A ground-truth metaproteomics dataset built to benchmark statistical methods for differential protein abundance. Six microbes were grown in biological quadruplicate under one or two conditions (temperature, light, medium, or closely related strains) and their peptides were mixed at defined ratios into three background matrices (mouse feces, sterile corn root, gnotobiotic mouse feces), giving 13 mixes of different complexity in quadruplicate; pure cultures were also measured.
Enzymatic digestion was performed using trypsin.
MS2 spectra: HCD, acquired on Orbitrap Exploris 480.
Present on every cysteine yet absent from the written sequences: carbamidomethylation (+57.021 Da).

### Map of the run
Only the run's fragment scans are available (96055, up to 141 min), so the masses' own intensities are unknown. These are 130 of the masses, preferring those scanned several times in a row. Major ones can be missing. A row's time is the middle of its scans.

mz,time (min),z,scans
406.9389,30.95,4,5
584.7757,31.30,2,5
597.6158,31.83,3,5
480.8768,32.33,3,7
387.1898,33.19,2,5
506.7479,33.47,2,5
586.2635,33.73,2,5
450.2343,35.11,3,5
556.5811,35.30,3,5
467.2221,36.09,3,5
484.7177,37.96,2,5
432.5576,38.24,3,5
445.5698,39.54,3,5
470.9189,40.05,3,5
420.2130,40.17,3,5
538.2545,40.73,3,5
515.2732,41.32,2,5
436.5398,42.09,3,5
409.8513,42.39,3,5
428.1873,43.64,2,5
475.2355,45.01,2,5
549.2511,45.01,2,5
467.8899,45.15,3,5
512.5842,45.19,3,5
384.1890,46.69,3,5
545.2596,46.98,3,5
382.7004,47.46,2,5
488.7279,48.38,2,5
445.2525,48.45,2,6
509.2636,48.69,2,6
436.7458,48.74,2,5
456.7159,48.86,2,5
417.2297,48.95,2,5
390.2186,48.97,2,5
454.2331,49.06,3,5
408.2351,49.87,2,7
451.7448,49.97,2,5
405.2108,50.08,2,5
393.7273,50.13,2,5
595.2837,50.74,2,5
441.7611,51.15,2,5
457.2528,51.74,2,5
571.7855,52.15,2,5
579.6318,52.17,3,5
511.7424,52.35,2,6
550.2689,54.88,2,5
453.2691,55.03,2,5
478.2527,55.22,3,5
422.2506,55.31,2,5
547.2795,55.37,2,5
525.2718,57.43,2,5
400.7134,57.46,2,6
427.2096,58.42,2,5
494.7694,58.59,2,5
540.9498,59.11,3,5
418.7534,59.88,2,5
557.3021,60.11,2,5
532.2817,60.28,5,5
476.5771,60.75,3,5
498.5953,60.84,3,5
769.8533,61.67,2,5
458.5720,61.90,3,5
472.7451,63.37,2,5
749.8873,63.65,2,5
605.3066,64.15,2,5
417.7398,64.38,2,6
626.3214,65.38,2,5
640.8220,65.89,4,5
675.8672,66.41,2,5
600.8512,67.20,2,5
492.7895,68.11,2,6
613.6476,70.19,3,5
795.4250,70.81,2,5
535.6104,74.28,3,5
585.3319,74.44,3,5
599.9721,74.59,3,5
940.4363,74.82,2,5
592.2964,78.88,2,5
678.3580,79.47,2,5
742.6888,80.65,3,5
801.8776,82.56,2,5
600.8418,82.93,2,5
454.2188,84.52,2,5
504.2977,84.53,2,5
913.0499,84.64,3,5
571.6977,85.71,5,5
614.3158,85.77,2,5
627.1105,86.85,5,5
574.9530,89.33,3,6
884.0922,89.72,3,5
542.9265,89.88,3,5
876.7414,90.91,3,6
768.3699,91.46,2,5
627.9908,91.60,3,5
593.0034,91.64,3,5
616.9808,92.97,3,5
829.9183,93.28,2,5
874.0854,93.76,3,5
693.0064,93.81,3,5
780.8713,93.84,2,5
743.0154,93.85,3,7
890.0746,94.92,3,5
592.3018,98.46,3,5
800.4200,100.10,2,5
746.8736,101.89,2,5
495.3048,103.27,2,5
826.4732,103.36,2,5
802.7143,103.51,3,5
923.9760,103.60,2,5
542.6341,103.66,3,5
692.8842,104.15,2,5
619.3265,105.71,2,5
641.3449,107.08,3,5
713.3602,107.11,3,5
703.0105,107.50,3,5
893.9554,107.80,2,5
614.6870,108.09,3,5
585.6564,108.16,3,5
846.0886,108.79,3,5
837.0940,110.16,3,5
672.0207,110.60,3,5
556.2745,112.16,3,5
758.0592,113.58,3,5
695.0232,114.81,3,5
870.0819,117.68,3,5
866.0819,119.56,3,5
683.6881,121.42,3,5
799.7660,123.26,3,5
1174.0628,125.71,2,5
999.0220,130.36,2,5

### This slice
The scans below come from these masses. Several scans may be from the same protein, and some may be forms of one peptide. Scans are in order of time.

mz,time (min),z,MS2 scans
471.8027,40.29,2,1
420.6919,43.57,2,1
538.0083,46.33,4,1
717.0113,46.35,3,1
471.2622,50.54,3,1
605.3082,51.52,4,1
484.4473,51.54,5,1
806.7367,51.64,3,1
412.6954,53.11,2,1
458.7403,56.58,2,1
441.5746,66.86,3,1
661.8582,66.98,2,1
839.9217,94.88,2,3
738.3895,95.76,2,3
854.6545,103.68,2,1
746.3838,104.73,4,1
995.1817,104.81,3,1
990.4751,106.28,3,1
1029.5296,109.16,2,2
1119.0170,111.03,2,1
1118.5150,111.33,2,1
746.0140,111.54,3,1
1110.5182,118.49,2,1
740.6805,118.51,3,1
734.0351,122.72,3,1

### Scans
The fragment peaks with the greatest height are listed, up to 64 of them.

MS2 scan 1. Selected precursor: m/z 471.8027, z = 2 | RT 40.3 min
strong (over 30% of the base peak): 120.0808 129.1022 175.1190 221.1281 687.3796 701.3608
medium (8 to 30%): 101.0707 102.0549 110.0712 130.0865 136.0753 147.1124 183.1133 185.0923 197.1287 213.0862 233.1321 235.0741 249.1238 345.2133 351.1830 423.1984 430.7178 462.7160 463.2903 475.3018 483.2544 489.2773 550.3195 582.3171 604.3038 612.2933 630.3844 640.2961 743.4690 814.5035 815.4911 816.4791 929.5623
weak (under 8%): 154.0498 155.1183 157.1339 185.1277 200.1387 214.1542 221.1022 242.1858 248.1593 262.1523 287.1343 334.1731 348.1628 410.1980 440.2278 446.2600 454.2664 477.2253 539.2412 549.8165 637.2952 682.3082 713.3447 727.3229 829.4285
Annotated peaks: 147.11 is y1 | 248.16 is y2 | 345.21 is y3 | 446.26 is y4 | 630.38 is y6 | 743.47 is y7 | 814.50 is y8 | 200.14 is b2 | 129.10 is y1-H2O | 130.09 is y1-NH3 | 183.11 is b2-NH3 | 463.29 is prec-NH3²⁺
Sequences that fit: {"KAIALTPTK": 0.99}

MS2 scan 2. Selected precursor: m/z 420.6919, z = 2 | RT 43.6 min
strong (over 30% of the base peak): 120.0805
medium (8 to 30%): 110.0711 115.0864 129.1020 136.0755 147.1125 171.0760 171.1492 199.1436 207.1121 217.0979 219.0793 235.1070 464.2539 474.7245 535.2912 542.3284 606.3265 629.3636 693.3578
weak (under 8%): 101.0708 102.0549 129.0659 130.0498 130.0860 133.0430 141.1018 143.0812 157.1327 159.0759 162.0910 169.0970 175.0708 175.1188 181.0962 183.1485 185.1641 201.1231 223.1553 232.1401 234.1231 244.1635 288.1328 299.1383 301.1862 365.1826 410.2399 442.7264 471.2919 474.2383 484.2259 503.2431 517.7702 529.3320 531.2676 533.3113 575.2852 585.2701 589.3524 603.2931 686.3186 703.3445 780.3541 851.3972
Annotated peaks: 147.11 is y1 | 533.31 is y5 | 129.10 is y1-H2O | 130.09 is y1-NH3 | 133.04 is a1
Sequences that fit: {"CM(+15.99)AMALK": 0.90}
Looks chimeric with: FSAAVM(+15.99)AK (2+, m/z 420.72): 235.11 is b2 | 365.18 is y3 | 464.25 is y4 | 535.29 is y5 | 606.33 is y6 | 693.36 is y7

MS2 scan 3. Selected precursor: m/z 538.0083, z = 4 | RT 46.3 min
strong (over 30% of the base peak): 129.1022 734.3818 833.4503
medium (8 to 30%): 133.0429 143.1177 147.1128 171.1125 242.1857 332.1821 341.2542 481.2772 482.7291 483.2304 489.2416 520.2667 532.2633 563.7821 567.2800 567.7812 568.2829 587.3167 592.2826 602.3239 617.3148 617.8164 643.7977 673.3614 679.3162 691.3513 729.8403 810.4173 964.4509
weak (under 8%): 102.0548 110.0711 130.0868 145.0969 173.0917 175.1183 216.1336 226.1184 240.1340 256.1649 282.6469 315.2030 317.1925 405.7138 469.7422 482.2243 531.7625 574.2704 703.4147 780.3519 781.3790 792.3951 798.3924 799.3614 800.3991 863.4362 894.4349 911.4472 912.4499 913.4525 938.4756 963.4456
Annotated peaks: 175.12 is y1 | 317.19 is y3 | 489.24 is y5 | 602.32 is y6 | 673.36 is y7 | 810.42 is y8 | 405.71 is y8²⁺ | 938.48 is y10 | 469.74 is y10²⁺ | 520.27 is y11²⁺ | 563.78 is y12²⁺ | 643.80 is y13²⁺ | 679.32 is y14²⁺ | 729.84 is y15²⁺ | 592.28 is b6 | 691.35 is b7 | 792.40 is b8 | 863.44 is b9 | 574.27 is b6-H2O | 110.07 is immonium H | 133.04 is immonium C(cam)
Sequences that fit: {"GPNHSVVTACSTGAHAIGDAAR": 0.99}

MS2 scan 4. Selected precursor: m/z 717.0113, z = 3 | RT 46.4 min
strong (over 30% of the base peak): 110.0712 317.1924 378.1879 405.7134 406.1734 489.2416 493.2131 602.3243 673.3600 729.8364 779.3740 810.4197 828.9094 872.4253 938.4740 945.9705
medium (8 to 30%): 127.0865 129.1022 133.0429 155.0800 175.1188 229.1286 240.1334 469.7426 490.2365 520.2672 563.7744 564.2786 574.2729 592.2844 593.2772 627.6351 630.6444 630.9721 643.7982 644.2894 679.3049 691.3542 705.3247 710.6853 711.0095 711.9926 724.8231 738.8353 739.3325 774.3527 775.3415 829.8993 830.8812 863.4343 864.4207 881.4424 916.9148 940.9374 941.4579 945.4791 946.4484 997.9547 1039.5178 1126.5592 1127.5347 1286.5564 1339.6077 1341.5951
The same neutral mass as scan 3, at another charge and at about the same time. The peaks in common include scan 3's y8, y8²⁺, y10, y10²⁺, y11²⁺, y12²⁺, y13²⁺ and y15²⁺.
Annotated peaks: 175.12 is y1 | 317.19 is y3 | 489.24 is y5 | 602.32 is y6 | 673.36 is y7 | 810.42 is y8 | 405.71 is y8²⁺ | 938.47 is y10 | 469.74 is y10²⁺ | 1039.52 is y11 | 520.27 is y11²⁺ | 1126.56 is y12 | 563.77 is y12²⁺ | 643.80 is y13²⁺ | 729.84 is y15²⁺ | 779.37 is y16²⁺ | 828.91 is y17²⁺ | 872.43 is y18²⁺ | 627.64 is y19³⁺ | 155.08 is b2 | 493.21 is b5 | 592.28 is b6 | 691.35 is b7 | 863.43 is b9 | 1339.61 is b14 | 738.84 is b15²⁺ | 774.35 is b16²⁺ | 916.91 is b19²⁺ | 229.13 is y2-NH3 | 864.42 is y9-NH3 | 574.27 is b6-H2O | 127.09 is a2 | 711.01 is prec-H2O³⁺ | 110.07 is immonium H | 133.04 is immonium C(cam) | 564.28 is y12²⁺ 13C | 739.33 is b15²⁺ 13C
Sequences that fit: {"GPNHSVVTACSTGAHAIGDAAR": 0.99}

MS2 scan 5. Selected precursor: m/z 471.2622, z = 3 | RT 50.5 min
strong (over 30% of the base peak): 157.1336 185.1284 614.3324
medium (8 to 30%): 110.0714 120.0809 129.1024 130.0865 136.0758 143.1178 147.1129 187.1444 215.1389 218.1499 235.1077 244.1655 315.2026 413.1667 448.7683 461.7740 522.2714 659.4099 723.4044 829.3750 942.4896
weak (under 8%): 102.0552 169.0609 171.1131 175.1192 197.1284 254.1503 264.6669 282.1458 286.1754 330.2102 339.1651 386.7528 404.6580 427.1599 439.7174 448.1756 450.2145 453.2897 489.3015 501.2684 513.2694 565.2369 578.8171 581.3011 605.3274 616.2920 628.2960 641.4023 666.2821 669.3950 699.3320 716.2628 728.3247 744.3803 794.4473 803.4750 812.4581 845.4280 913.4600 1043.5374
Annotated peaks: 147.11 is y1 | 244.17 is y2 | 315.20 is y3 | 501.27 is y5 | 616.29 is y6 | 845.43 is y8 | 942.49 is y9 | 1043.54 is y10 | 522.27 is y10²⁺ | 578.82 is y11²⁺ | 614.33 is y12²⁺ | 185.13 is b2 | 129.10 is y1-H2O | 130.09 is y1-NH3 | 513.27 is y10-H2O²⁺ | 605.33 is y12-H2O²⁺ | 157.13 is a2 | 187.14 is internal LT-CO | 197.13 is internal LT-H2O | 215.14 is internal LT | 286.18 is internal ALT | 628.30 is internal PTKDAD
Sequences that fit: {"AIALTPTKDADAPK": 0.99}

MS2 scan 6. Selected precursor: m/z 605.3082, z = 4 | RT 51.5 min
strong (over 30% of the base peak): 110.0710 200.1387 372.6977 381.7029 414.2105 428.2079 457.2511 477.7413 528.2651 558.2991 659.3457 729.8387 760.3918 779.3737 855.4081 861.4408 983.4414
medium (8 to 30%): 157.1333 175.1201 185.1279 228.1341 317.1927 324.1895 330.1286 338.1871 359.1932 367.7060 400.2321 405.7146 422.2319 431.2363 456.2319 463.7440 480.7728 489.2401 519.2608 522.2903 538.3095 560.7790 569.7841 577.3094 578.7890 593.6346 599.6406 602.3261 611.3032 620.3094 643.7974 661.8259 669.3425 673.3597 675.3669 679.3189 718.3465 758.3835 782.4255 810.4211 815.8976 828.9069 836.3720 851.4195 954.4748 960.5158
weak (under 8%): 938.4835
Against scan 4, this peptide measures about 269.19 Da heavier. The peaks in common include scan 4's y7, y8, y8²⁺, y10, y13²⁺, y15²⁺, y16²⁺ and y17²⁺.
Annotated peaks: 175.12 is y1 | 317.19 is y3 | 489.24 is y5 | 602.33 is y6 | 673.36 is y7 | 810.42 is y8 | 405.71 is y8²⁺ | 938.48 is y10 | 643.80 is y13²⁺ | 679.32 is y14²⁺ | 729.84 is y15²⁺ | 779.37 is y16²⁺ | 828.91 is y17²⁺ | 538.31 is b5 | 675.37 is b6 | 338.19 is b6²⁺ | 381.70 is b7²⁺ | 431.24 is b8²⁺ | 480.77 is b9²⁺ | 414.21 is y4-H2O | 372.70 is b7-H2O²⁺ | 422.23 is b8-H2O²⁺ | 522.29 is b10-H2O²⁺ | 558.30 is b11-NH3²⁺ | 110.07 is immonium H
Sequences that fit: {"LRGPNHSVVTACSTGAHAIGDAAR": 0.99}
Looks chimeric with: LADDRFHVTTTTGGAPR (3+, m/z 605.64): 185.13 is b2 | 400.23 is y4 | 457.25 is y5 | 659.35 is y7 | 718.35 is b6 | 760.39 is y8 | 855.41 is b7 | 861.44 is y9 | 954.47 is b8

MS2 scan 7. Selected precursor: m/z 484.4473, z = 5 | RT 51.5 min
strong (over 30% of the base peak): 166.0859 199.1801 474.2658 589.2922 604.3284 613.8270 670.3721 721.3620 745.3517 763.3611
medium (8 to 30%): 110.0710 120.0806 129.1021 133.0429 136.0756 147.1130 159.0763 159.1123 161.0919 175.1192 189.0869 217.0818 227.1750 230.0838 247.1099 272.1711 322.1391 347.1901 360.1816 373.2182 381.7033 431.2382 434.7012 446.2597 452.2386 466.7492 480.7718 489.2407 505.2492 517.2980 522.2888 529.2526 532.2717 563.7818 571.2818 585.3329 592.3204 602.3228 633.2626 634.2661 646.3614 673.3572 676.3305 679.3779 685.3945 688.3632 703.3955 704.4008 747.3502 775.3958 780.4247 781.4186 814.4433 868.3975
The same neutral mass as scan 6, at another charge and at about the same time. Recurring here: that scan's b7²⁺, b8²⁺, b9²⁺, y1, y5, y6 and y7.
Annotated peaks: 175.12 is y1 | 489.24 is y5 | 602.32 is y6 | 673.36 is y7 | 563.78 is y12²⁺ | 381.70 is b7²⁺ | 431.24 is b8²⁺ | 480.77 is b9²⁺ | 522.29 is b10-H2O²⁺ | 110.07 is immonium H | 133.04 is immonium C(cam)
Sequences that fit: {"LRGPNHSVVTACSTGAHAIGDAAR": 0.90}
Looks chimeric with: M(+15.99)NKNELVSAVAEK (3+, m/z 483.58): 147.11 is y1 | 347.19 is y3 | 446.26 is y4 | 517.30 is y5 | 604.33 is y6 | 633.26 is b5 | 703.40 is y7

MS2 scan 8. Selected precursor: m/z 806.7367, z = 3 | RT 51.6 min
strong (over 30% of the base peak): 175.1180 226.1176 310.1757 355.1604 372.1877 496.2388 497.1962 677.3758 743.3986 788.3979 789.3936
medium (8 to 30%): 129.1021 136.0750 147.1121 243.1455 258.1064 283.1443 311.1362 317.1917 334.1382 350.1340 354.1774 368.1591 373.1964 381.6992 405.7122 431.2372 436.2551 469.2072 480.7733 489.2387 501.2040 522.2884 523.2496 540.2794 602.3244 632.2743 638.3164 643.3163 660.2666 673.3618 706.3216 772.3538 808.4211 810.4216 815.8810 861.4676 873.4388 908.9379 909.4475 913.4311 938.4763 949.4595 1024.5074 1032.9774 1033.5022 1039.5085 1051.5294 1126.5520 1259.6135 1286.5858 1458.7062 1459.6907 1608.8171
Same neutral mass as scan 7, in a different charge state and at about the same time. Shared peaks include that scan's b7²⁺, b8²⁺, b9²⁺, y1, y5, y6 and y7.
Annotated peaks: 175.12 is y1 | 317.19 is y3 | 489.24 is y5 | 602.32 is y6 | 673.36 is y7 | 810.42 is y8 | 405.71 is y8²⁺ | 938.48 is y10 | 1126.55 is y12 | 1286.59 is y13 | 381.70 is b7²⁺ | 861.47 is b8 | 431.24 is b8²⁺ | 480.77 is b9²⁺ | 908.94 is b18²⁺ | 522.29 is b10-H2O²⁺ | 638.32 is b12-NH3²⁺ | 258.11 is internal DAA | 909.45 is b18²⁺ 13C
Sequences that fit: {"LRGPNHSVVTACSTGAHAIGDAAR": 0.99}

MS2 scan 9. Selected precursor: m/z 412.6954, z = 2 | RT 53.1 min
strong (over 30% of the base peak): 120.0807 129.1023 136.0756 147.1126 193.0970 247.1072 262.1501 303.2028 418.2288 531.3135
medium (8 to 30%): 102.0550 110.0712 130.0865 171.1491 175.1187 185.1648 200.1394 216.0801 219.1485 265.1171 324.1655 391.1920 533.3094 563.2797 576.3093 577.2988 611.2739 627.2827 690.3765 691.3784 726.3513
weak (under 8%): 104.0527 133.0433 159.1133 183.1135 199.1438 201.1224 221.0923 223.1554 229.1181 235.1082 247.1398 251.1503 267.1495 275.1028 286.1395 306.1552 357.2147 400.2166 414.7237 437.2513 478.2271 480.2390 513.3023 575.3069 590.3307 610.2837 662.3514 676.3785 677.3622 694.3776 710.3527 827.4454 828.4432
Annotated peaks: 147.11 is y1 | 533.31 is y5 | 129.10 is y1-H2O | 130.09 is y1-NH3 | 324.17 is y6-NH3²⁺ | 133.04 is a1 | 104.05 is immonium M
Sequences that fit: {"CMAMALK": 0.80}

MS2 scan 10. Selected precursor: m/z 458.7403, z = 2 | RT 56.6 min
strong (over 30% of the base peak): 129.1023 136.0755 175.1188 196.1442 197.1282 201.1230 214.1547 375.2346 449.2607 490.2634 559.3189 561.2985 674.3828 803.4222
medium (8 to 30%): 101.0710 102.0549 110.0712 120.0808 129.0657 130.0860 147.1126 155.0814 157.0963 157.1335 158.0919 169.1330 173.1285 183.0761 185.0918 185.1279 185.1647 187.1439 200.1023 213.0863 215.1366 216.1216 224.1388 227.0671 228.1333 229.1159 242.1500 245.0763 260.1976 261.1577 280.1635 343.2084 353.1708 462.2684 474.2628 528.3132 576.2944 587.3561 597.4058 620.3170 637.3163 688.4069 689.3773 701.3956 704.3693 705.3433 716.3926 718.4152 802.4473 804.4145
Annotated peaks: 175.12 is y1 | 375.23 is y3 | 462.27 is y4 | 559.32 is y5 | 280.16 is y5²⁺ | 245.08 is b2 | 158.09 is y1-NH3 | 227.07 is b2-H2O | 102.05 is a1
Sequences that fit: {"EDIPSSLR": 0.95}

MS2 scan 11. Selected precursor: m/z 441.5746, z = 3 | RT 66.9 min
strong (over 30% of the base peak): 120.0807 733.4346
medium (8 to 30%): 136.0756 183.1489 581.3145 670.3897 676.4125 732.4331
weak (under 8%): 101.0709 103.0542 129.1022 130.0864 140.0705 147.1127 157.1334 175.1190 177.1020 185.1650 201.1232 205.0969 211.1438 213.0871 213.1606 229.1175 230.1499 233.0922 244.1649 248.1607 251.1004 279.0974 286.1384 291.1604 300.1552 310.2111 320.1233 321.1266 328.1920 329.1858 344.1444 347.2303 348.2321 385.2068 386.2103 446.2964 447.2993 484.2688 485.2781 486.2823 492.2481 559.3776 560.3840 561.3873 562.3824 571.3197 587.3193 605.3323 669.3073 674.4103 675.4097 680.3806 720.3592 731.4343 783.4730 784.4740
Annotated peaks: 175.12 is y1 | 581.31 is y5 | 291.16 is y5²⁺ | 680.38 is y6 | 213.09 is b2-H2O
Sequences that fit: {"ETAIDLVPHTAR": 0.90}

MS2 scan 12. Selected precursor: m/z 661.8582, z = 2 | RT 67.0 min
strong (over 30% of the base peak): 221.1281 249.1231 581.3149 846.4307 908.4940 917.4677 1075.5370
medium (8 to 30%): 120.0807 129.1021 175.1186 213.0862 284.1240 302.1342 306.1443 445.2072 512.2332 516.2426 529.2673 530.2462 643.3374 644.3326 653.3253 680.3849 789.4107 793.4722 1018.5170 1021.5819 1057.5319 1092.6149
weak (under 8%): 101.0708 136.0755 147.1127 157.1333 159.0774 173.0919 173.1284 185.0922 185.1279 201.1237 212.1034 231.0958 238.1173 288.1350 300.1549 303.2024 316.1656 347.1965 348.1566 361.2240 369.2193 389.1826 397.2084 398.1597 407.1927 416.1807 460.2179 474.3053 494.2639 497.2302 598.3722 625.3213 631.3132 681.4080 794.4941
The same neutral mass as scan 11, in a different charge state and at about the same time. Recurring here: scan 11's y1, y5 and y6.
Annotated peaks: 175.12 is y1 | 581.31 is y5 | 680.38 is y6 | 793.47 is y7 | 908.49 is y8 | 1021.58 is y9 | 1092.61 is y10 | 231.10 is b2 | 302.13 is b3 | 530.25 is b5 | 643.34 is b6 | 213.09 is b2-H2O | 284.12 is b3-H2O | 397.21 is b4-H2O | 512.23 is b5-H2O | 625.32 is b6-H2O | 300.15 is internal AID
Sequences that fit: {"ETAIDLVPHTAR": 0.99}
Looks chimeric with: TFGTAGEGELSVR (2+, m/z 662.33): 249.12 is b2 | 306.14 is b3 | 407.19 is b4 | 474.31 is y4 | 789.41 is y7 | 846.43 is y8 | 917.47 is y9 | 1018.52 is y10 | 1075.54 is y11

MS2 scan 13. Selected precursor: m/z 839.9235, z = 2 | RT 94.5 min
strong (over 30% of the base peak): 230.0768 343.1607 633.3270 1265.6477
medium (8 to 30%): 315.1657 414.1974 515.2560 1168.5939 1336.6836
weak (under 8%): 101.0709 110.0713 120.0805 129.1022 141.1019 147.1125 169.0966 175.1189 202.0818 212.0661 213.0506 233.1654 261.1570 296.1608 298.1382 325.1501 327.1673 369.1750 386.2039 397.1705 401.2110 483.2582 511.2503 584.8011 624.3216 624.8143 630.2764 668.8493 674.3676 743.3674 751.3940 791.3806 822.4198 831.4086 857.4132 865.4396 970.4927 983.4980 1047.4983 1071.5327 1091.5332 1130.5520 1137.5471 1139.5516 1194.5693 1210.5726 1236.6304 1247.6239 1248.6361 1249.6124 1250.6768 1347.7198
Annotated peaks: 175.12 is y1 | 401.21 is y3 | 515.26 is y4 | 743.37 is y6 | 857.41 is y7 | 970.49 is y8 | 1071.53 is y9 | 1168.59 is y10 | 584.80 is y10²⁺ | 1265.65 is y11 | 633.33 is y11²⁺ | 1336.68 is y12 | 668.85 is y12²⁺ | 230.08 is b2 | 343.16 is b3 | 414.20 is b4 | 511.25 is b5 | 624.32 is y11-H2O²⁺ | 624.81 is y11-NH3²⁺ | 212.07 is b2-H2O | 213.05 is b2-NH3 | 325.15 is b3-H2O | 397.17 is b4-NH3 | 202.08 is a2 | 315.17 is a3 | 386.20 is a4 | 483.26 is a5 | 831.41 is prec-NH3²⁺ | 141.10 is internal AP-CO | 169.10 is internal AP | 296.16 is internal PPT
Sequences that fit: {"DNIAPPTLNLDNPER": 0.99}

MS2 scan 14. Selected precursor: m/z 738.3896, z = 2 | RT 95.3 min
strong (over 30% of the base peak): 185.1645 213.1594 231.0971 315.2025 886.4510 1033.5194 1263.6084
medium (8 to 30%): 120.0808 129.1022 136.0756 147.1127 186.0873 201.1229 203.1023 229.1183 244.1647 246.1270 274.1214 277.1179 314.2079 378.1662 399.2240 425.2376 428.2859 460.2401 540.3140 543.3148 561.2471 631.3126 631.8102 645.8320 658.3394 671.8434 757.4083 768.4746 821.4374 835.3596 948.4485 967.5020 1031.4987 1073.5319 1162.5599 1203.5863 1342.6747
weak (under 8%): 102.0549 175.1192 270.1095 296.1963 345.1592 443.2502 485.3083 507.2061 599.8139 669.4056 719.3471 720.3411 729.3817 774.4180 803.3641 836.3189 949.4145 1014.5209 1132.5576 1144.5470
Annotated peaks: 147.11 is y1 | 315.20 is y3 | 428.29 is y4 | 543.31 is y5 | 658.34 is y6 | 757.41 is y7 | 886.45 is y8 | 1033.52 is y9 | 1162.56 is y10 | 1263.61 is y11 | 213.16 is b2 | 314.21 is b3 | 443.25 is b4 | 129.10 is y1-H2O | 201.12 is y2-NH3 | 1144.55 is y10-H2O | 296.20 is b3-H2O | 425.24 is b4-H2O | 185.16 is a2 | 729.38 is prec-H2O²⁺ | 203.10 is internal TE-CO | 231.10 is internal TE | 277.12 is internal EF | 378.17 is internal TEF | 507.21 is internal TEFE | 102.05 is immonium E | 120.08 is immonium F
Sequences that fit: {"LVTEFEVDDLPAK": 0.90}
Looks chimeric with: DILGVSATIPTAPSPHDPQAPK (3+, m/z 738.06): 229.12 is b2 | 244.16 is y2 | 399.22 is b4 | 540.31 is y5 | 1073.53 is y10 | 1342.67 is y13

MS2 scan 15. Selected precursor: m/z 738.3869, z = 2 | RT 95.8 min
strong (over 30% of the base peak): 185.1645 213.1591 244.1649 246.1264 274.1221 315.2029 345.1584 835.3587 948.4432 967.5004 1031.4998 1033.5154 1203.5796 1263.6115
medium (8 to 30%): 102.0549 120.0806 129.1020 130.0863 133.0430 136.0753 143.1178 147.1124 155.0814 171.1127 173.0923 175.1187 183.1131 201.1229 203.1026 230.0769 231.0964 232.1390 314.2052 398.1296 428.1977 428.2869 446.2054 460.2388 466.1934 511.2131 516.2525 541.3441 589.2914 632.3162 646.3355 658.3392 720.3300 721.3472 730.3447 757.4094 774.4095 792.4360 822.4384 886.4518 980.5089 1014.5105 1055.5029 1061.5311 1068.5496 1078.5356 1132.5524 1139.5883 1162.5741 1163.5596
The same precursor as scan 14 and at about the same time. Shared peaks include that scan's y3, y4, y6, y7, y8, y9, y10 and y11.
Annotated peaks: 147.11 is y1 | 315.20 is y3 | 428.29 is y4 | 658.34 is y6 | 757.41 is y7 | 886.45 is y8 | 1033.52 is y9 | 1162.57 is y10 | 1263.61 is y11 | 632.32 is y11²⁺ | 213.16 is b2 | 314.21 is b3 | 129.10 is y1-H2O | 130.09 is y1-NH3 | 201.12 is y2-NH3 | 185.16 is a2 | 102.05 is immonium E | 120.08 is immonium F
Sequences that fit: {"LVTEFEVDDLPAK": 0.99}
Looks chimeric with: CIATPDM(+15.99)MPLVGR (2+, m/z 738.86): 175.12 is y1 | 232.14 is y2 | 274.12 is b2 | 345.16 is b3 | 446.21 is b4 | 541.34 is y5 | 1031.50 is y9 | 1132.55 is y10 | 1203.58 is y11

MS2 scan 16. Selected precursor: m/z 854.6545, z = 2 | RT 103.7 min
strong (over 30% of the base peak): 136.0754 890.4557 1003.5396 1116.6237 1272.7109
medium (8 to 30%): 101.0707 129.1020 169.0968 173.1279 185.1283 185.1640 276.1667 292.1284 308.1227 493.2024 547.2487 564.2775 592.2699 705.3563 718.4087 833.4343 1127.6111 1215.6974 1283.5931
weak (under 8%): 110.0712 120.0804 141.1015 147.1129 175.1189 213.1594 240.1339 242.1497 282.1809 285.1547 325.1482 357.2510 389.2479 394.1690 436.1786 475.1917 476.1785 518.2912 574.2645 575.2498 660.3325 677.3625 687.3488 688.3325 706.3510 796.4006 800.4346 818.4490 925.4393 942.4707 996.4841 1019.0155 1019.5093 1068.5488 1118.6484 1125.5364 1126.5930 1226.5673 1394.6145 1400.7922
Annotated peaks: none made
Sequences that fit: unassigned
A peptide near this m/z would explain some peaks: SGYQGVLLGDSIEITR (2+, m/z 854.45): 175.12 is y1 | 276.17 is y2 | 308.12 is b3 | 389.25 is y3 | 493.20 is b5 | 518.29 is y4 | 592.27 is b6 | 705.36 is b7 | 718.41 is y6 | 833.43 is y7 | 890.46 is y8 | 1003.54 is y9 | 1116.62 is y10 | 1215.70 is y11 | 1272.71 is y12

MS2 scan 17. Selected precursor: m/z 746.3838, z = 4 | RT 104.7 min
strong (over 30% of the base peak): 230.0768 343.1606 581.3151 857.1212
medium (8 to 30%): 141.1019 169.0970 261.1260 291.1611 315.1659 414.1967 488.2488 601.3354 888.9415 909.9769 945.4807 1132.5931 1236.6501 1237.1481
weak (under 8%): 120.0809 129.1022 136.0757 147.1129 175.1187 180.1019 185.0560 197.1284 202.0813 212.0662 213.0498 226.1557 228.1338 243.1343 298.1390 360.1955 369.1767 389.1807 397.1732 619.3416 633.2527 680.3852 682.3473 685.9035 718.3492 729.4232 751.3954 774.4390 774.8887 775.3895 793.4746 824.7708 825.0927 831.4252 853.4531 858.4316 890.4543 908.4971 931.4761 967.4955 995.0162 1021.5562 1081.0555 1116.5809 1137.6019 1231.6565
Relative to scan 13, this peptide measures about 1303.67 Da heavier. Recurring here: that scan's b2, b3, b4 and y1. Moved by the same mass, divided by the ion's charge: scan 13's y10²⁺ to 1236.65 (y22²⁺ here).
Annotated peaks: 175.12 is y1 | 581.32 is y5 | 291.16 is y5²⁺ | 680.39 is y6 | 793.47 is y7 | 908.50 is y8 | 909.98 is y16²⁺ | 967.50 is y17²⁺ | 1081.06 is y19²⁺ | 1137.60 is y20²⁺ | 1236.65 is y22²⁺ | 824.77 is y22³⁺ | 857.12 is y23³⁺ | 230.08 is b2 | 343.16 is b3 | 414.20 is b4 | 212.07 is b2-H2O | 213.05 is b2-NH3 | 397.17 is b4-NH3 | 202.08 is a2 | 315.17 is a3 | 141.10 is internal AP-CO | 169.10 is internal AP | 197.13 is internal VP | 228.13 is internal NI | 1237.15 is y22²⁺ 13C
Sequences that fit: {"DNIAPPTLNLDNPERETAIDLVPHTAR": 0.99}

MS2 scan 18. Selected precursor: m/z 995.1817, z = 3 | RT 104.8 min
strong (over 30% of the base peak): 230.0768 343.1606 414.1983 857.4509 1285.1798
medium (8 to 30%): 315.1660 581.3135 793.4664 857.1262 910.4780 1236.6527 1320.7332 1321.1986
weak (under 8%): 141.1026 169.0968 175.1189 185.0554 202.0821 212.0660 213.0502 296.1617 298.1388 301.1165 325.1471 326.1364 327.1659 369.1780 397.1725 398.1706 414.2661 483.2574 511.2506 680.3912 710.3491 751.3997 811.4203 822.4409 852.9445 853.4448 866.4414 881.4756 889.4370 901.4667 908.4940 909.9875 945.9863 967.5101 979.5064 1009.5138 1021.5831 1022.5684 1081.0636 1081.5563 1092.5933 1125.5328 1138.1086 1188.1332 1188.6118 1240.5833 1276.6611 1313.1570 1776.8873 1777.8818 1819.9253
Annotated peaks: 175.12 is y1 | 581.31 is y5 | 680.39 is y6 | 793.47 is y7 | 908.49 is y8 | 1021.58 is y9 | 852.94 is y15²⁺ | 909.99 is y16²⁺ | 1081.06 is y19²⁺ | 1188.13 is y21²⁺ | 1236.65 is y22²⁺ | 1285.18 is y23²⁺ | 230.08 is b2 | 343.16 is b3 | 414.20 is b4 | 511.25 is b5 | 822.44 is b8 | 901.47 is y16-NH3²⁺ | 1276.66 is y23-NH3²⁺ | 212.07 is b2-H2O | 213.05 is b2-NH3 | 325.15 is b3-H2O | 326.14 is b3-NH3 | 397.17 is b4-NH3 | 202.08 is a2 | 315.17 is a3 | 483.26 is a5 | 141.10 is internal AP-CO | 169.10 is internal AP | 296.16 is internal PPT | 853.44 is y15²⁺ 13C | 1081.56 is y19²⁺ 13C
Sequences that fit: {"DNIAPPTLNLDNPERETAIDLVPHTAR picked at isotope +1": 0.98}

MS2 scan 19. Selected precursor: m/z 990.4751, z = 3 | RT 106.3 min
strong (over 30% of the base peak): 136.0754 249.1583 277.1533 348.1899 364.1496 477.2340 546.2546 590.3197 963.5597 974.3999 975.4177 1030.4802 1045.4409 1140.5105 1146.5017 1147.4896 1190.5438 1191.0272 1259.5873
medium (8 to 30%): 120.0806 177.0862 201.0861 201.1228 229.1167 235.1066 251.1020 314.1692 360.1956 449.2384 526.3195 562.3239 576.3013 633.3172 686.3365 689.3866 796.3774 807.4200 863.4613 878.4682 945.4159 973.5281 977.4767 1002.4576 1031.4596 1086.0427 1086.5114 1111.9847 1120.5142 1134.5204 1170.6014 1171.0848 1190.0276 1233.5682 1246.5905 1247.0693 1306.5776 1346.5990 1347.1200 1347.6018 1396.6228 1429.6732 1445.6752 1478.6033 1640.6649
Annotated peaks: 360.20 is y4 | 546.25 is y6 | 974.40 is y10 | 1045.44 is y11 | 1146.50 is y12 | 1259.59 is y13 | 1396.62 is y14 | 945.42 is y19²⁺ | 1030.48 is y21²⁺ | 1111.98 is y22²⁺ | 1140.51 is y23²⁺ | 1190.03 is y24²⁺ | 1246.59 is y25²⁺ | 277.15 is b2 | 348.19 is b3 | 477.23 is b4 | 590.32 is b5 | 689.39 is b6 | 249.16 is a2 | 449.24 is a4 | 562.32 is a5 | 201.09 is internal AE | 201.12 is internal LS | 235.11 is internal YA | 314.17 is internal AEI | 364.15 is internal YAE | 136.08 is immonium Y
Sequences that fit: {"IYAEIVGYGLSGDAYHITAPSEDGEGAGR picked at isotope +1": 0.99}

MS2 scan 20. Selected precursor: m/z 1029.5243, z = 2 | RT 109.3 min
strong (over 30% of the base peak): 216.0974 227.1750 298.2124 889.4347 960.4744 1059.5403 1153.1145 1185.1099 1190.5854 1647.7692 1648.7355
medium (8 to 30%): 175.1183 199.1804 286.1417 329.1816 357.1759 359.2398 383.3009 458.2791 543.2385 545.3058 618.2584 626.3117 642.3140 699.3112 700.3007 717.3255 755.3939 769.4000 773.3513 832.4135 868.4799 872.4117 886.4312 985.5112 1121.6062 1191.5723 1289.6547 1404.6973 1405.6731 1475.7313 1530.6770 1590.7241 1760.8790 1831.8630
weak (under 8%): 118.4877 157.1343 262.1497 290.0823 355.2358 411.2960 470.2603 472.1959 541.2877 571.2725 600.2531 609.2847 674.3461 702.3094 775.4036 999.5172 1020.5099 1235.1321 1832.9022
Annotated peaks: 175.12 is y1 | 262.15 is y2 | 458.28 is y4 | 545.31 is y5 | 674.35 is y6 | 775.40 is y7 | 832.41 is y8 | 889.43 is y9 | 960.47 is y10 | 1059.54 is y11 | 1190.59 is y12 | 1289.65 is y13 | 1404.70 is y14 | 1475.73 is y15 | 1590.72 is y16 | 1647.77 is y17 | 1760.88 is y18 | 1831.86 is y19 | 227.18 is b2 | 298.21 is b3 | 411.30 is b4 | 769.40 is b8 | 868.48 is b9 | 999.52 is b10 | 872.41 is y9-NH3 | 199.18 is a2 | 383.30 is a4 | 1020.51 is prec-H2O²⁺ | 216.10 is internal GGT | 286.14 is internal LGD | 355.24 is internal IALG | 357.18 is internal ALGD
Sequences that fit: {"LIALGDADVMVAGGTESPVSR": 0.99}

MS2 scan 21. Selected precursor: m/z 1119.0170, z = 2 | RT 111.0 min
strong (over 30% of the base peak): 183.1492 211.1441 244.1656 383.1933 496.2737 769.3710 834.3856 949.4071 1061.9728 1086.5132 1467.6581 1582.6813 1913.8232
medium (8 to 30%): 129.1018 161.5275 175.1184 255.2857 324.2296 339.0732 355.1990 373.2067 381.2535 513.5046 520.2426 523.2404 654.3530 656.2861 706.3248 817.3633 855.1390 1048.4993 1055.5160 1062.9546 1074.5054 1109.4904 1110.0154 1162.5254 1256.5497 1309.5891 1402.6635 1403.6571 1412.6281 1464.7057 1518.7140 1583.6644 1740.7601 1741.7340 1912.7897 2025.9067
Annotated peaks: 244.17 is y2 | 373.21 is y3 | 520.24 is y4 | 706.32 is y5 | 834.39 is y6 | 949.41 is y7 | 1162.53 is y9 | 1309.59 is y10 | 1467.66 is y12 | 1582.68 is y13 | 1740.76 is y15 | 1912.79 is y17 | 2025.91 is y18 | 1061.97 is y19²⁺ | 211.14 is b2 | 324.23 is b3 | 381.25 is b4 | 496.27 is b5 | 654.35 is b7 | 769.37 is b8 | 1074.51 is b11 | 1402.66 is b14 | 129.10 is y1-H2O | 355.20 is y3-H2O | 817.36 is y6-NH3 | 1403.66 is y12-CH4SO | 183.15 is a2 | 1086.51 is prec-CH4SO²⁺ | 1109.49 is prec-H2O²⁺ | 1110.02 is prec-NH3²⁺ | 383.19 is internal PIGD
Sequences that fit: {"IPIGDGTDGTFNVDQWM(+15.99)EPK picked at isotope +1": 0.99}

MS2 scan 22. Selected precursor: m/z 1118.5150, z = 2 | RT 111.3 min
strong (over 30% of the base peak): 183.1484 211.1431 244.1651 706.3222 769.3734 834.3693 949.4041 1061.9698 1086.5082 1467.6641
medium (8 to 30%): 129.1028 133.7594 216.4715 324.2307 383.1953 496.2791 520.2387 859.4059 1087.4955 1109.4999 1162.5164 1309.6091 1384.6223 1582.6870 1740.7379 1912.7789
Annotated peaks: 244.17 is y2 | 520.24 is y4 | 706.32 is y5 | 834.37 is y6 | 949.40 is y7 | 1162.52 is y9 | 1309.61 is y10 | 1467.66 is y12 | 1582.69 is y13 | 1740.74 is y15 | 1912.78 is y17 | 1061.97 is y19²⁺ | 211.14 is b2 | 324.23 is b3 | 496.28 is b5 | 769.37 is b8 | 129.10 is y1-H2O | 1384.62 is b14-H2O | 183.15 is a2 | 1086.51 is prec-CH4SO²⁺ | 1109.50 is prec-H2O²⁺
Sequences that fit: {"IPIGDGTDGTFNVDQWM(+15.99)EPK": 0.99}

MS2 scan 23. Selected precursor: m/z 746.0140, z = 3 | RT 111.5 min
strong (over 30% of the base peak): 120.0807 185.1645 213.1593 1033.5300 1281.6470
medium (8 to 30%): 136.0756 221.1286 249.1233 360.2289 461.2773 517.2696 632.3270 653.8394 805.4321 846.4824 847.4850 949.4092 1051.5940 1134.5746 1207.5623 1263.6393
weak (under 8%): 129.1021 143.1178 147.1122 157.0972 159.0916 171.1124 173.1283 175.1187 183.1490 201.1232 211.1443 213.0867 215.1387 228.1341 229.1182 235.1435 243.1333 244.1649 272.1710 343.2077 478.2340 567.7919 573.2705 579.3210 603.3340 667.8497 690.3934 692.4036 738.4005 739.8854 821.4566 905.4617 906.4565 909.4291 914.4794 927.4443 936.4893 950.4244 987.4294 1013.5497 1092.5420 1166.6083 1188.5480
Same neutral mass as scan 22, at another charge and at about the same time. The peaks in common include that scan's b2, y2 and y7.
Annotated peaks: 147.11 is y1 | 244.16 is y2 | 949.41 is y7 | 211.14 is b2 | 927.44 is b10 | 1188.55 is b12 | 129.10 is y1-H2O | 909.43 is b10-H2O | 183.15 is a2 | 120.08 is immonium F | 159.09 is immonium W
Sequences that fit: {"IPIGDGTDGTFNVDQWM(+15.99)EPK": 0.90}
Looks chimeric with: VGAPDGFGVSFLAPR (2+, m/z 745.39): 157.10 is b2 | 175.12 is y1 | 228.13 is b3 | 272.17 is y2 | 343.21 is y3 | 690.39 is y6 | 846.48 is y8

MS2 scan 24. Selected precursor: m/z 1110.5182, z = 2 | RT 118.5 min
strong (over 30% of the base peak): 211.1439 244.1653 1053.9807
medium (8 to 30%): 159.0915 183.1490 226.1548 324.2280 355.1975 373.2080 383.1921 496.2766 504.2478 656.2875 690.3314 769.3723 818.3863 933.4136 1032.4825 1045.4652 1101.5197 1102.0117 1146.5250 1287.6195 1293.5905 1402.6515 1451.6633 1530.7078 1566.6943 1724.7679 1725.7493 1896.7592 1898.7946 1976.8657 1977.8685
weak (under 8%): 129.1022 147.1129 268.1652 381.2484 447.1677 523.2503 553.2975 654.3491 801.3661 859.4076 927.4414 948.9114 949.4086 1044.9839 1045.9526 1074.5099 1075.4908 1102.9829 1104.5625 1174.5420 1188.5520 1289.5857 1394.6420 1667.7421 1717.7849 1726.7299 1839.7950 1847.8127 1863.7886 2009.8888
Against scan 22, this peptide measures about 15.99 Da lighter. Recurring here: scan 22's b2, b3, b5, b8 and y2. Moved by the same mass: scan 22's y4 to 504.25, y5 to 690.33, y6 to 818.39, y7 to 933.41, y9 to 1146.53.
Annotated peaks: 147.11 is y1 | 244.17 is y2 | 373.21 is y3 | 504.25 is y4 | 690.33 is y5 | 818.39 is y6 | 933.41 is y7 | 1032.48 is y8 | 1146.53 is y9 | 1293.59 is y10 | 1394.64 is y11 | 1451.66 is y12 | 1566.69 is y13 | 1667.74 is y14 | 1724.77 is y15 | 1839.80 is y16 | 948.91 is y17²⁺ | 2009.89 is y18 | 1053.98 is y19²⁺ | 211.14 is b2 | 324.23 is b3 | 381.25 is b4 | 496.28 is b5 | 553.30 is b6 | 654.35 is b7 | 769.37 is b8 | 927.44 is b10 | 1074.51 is b11 | 1188.55 is b12 | 1287.62 is b13 | 1402.65 is b14 | 1530.71 is b15 | 1847.81 is b17 | 1976.87 is b18 | 129.10 is y1-H2O | 226.15 is y2-H2O | 355.20 is y3-H2O | 801.37 is y6-NH3 | 1045.47 is y19-NH3²⁺ | 183.15 is a2 | 1101.52 is prec-H2O²⁺ | 1102.01 is prec-NH3²⁺ | 268.17 is internal PIG | 383.19 is internal PIGD | 447.17 is internal WME | 159.09 is immonium W | 949.41 is y17²⁺ 13C | 1977.87 is b18 13C
Sequences that fit: {"IPIGDGTDGTFNVDQWMEPK": 0.99}

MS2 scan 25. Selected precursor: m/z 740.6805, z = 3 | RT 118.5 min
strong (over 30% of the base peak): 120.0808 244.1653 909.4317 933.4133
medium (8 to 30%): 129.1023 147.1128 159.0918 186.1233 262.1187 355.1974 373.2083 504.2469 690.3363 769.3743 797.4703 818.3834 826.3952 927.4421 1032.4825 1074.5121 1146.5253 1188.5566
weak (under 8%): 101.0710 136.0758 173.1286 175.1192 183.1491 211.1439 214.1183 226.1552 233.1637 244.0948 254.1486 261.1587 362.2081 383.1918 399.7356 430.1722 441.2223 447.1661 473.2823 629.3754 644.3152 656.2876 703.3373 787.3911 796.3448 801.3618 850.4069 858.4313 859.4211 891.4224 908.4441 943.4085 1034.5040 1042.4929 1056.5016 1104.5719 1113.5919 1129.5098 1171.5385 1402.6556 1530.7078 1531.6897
The same neutral mass as scan 24, at another charge and at about the same time. Shared peaks include that scan's y1, y2, y3, y4, y6, y7, y8 and y9.
Annotated peaks: 147.11 is y1 | 244.17 is y2 | 373.21 is y3 | 504.25 is y4 | 818.38 is y6 | 933.41 is y7 | 1032.48 is y8 | 1146.53 is y9 | 211.14 is b2 | 769.37 is b8 | 826.40 is b9 | 927.44 is b10 | 1074.51 is b11 | 1188.56 is b12 | 1402.66 is b14 | 1530.71 is b15 | 129.10 is y1-H2O | 226.16 is y2-H2O | 355.20 is y3-H2O | 801.36 is y6-NH3 | 909.43 is b10-H2O | 1056.50 is b11-H2O | 183.15 is a2 | 186.12 is internal NV-CO | 214.12 is internal NV | 244.09 is internal DQ | 262.12 is internal FN | 383.19 is internal PIGD | 430.17 is internal DQW | 101.07 is immonium Q | 120.08 is immonium F | 159.09 is immonium W
Sequences that fit: {"IPIGDGTDGTFNVDQWMEPK": 0.99}

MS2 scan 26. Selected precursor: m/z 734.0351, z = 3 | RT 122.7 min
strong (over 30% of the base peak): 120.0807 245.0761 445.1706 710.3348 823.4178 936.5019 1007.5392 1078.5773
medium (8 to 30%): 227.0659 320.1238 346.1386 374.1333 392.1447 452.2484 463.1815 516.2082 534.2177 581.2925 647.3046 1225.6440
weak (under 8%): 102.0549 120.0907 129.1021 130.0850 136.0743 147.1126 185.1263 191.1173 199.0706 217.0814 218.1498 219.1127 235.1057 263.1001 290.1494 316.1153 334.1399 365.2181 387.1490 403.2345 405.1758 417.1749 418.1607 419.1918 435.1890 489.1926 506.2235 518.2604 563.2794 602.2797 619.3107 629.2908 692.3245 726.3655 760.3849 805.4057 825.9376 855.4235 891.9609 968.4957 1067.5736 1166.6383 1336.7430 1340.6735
Annotated peaks: 147.11 is y1 | 218.15 is y2 | 855.42 is y7 | 968.50 is y8 | 1067.57 is y9 | 1166.64 is y10 | 1336.74 is y12 | 825.94 is y16²⁺ | 320.12 is b3 | 419.19 is b4 | 129.10 is y1-H2O | 130.09 is y1-NH3 | 102.05 is immonium E | 120.08 is immonium F
Sequences that fit: {"DGFVMGEGAGIVVLEELEHAK": 0.90}

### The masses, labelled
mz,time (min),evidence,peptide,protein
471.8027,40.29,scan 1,KAIALTPTK,Transmembrane protein (Q1MJ12)
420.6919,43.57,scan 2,CM(+15.99)AMALK,fabF1
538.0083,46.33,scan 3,GPNHSVVTACSTGAHAIGDAAR,fabF1
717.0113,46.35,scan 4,GPNHSVVTACSTGAHAIGDAAR,fabF1
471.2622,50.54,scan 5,AIALTPTKDADAPK,Transmembrane protein (Q1MJ12)
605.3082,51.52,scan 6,LRGPNHSVVTACSTGAHAIGDAAR,fabF1
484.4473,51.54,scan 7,LRGPNHSVVTACSTGAHAIGDAAR,fabF1
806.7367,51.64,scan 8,LRGPNHSVVTACSTGAHAIGDAAR,fabF1
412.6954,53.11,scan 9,CMAMALK (uncertain),"fabF1, if the peptide is right"
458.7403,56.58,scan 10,EDIPSSLR,Transmembrane protein (Q1MJ12)
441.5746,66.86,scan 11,ETAIDLVPHTAR,fabF1
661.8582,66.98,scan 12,ETAIDLVPHTAR,fabF1
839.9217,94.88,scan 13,DNIAPPTLNLDNPER,fabF1
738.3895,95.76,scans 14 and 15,LVTEFEVDDLPAK,fabF1
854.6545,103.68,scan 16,no label,-
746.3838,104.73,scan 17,DNIAPPTLNLDNPERETAIDLVPHTAR,fabF1
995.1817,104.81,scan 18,DNIAPPTLNLDNPERETAIDLVPHTAR picked at isotope +1,fabF1
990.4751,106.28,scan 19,IYAEIVGYGLSGDAYHITAPSEDGEGAGR picked at isotope +1,fabF1
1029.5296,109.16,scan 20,LIALGDADVMVAGGTESPVSR,fabF1
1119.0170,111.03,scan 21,IPIGDGTDGTFNVDQWM(+15.99)EPK picked at isotope +1,fabF1
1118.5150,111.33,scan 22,IPIGDGTDGTFNVDQWM(+15.99)EPK,fabF1
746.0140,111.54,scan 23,IPIGDGTDGTFNVDQWM(+15.99)EPK,fabF1
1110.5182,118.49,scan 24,IPIGDGTDGTFNVDQWMEPK,fabF1
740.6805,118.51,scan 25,IPIGDGTDGTFNVDQWMEPK,fabF1
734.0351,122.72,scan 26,DGFVMGEGAGIVVLEELEHAK,fabF1

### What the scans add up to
- Scans 1, 5 and 10: 3 peptides of Transmembrane protein (RL1553, Q1MJ12, Rhizobium johnstonii). These scans cover residues 215-222 and 308-322 of its 328 residues.
- Scans 2, 3, 4, 6, 7, 8, 11, 12, 13, 14, 15, 17, 18, 19, 20, 21, 22, 23, 24, 25 and 26: 11 peptides of 3-oxoacyl-[acyl-carrier-protein] synthase 2 (fabF1, Q1MJ05, Rhizobium johnstonii). These scans cover residues 35-47, 52-71, 159-203, 235-255, 261-296 and 366-392 of its 420 residues. Scan 9 may belong here too.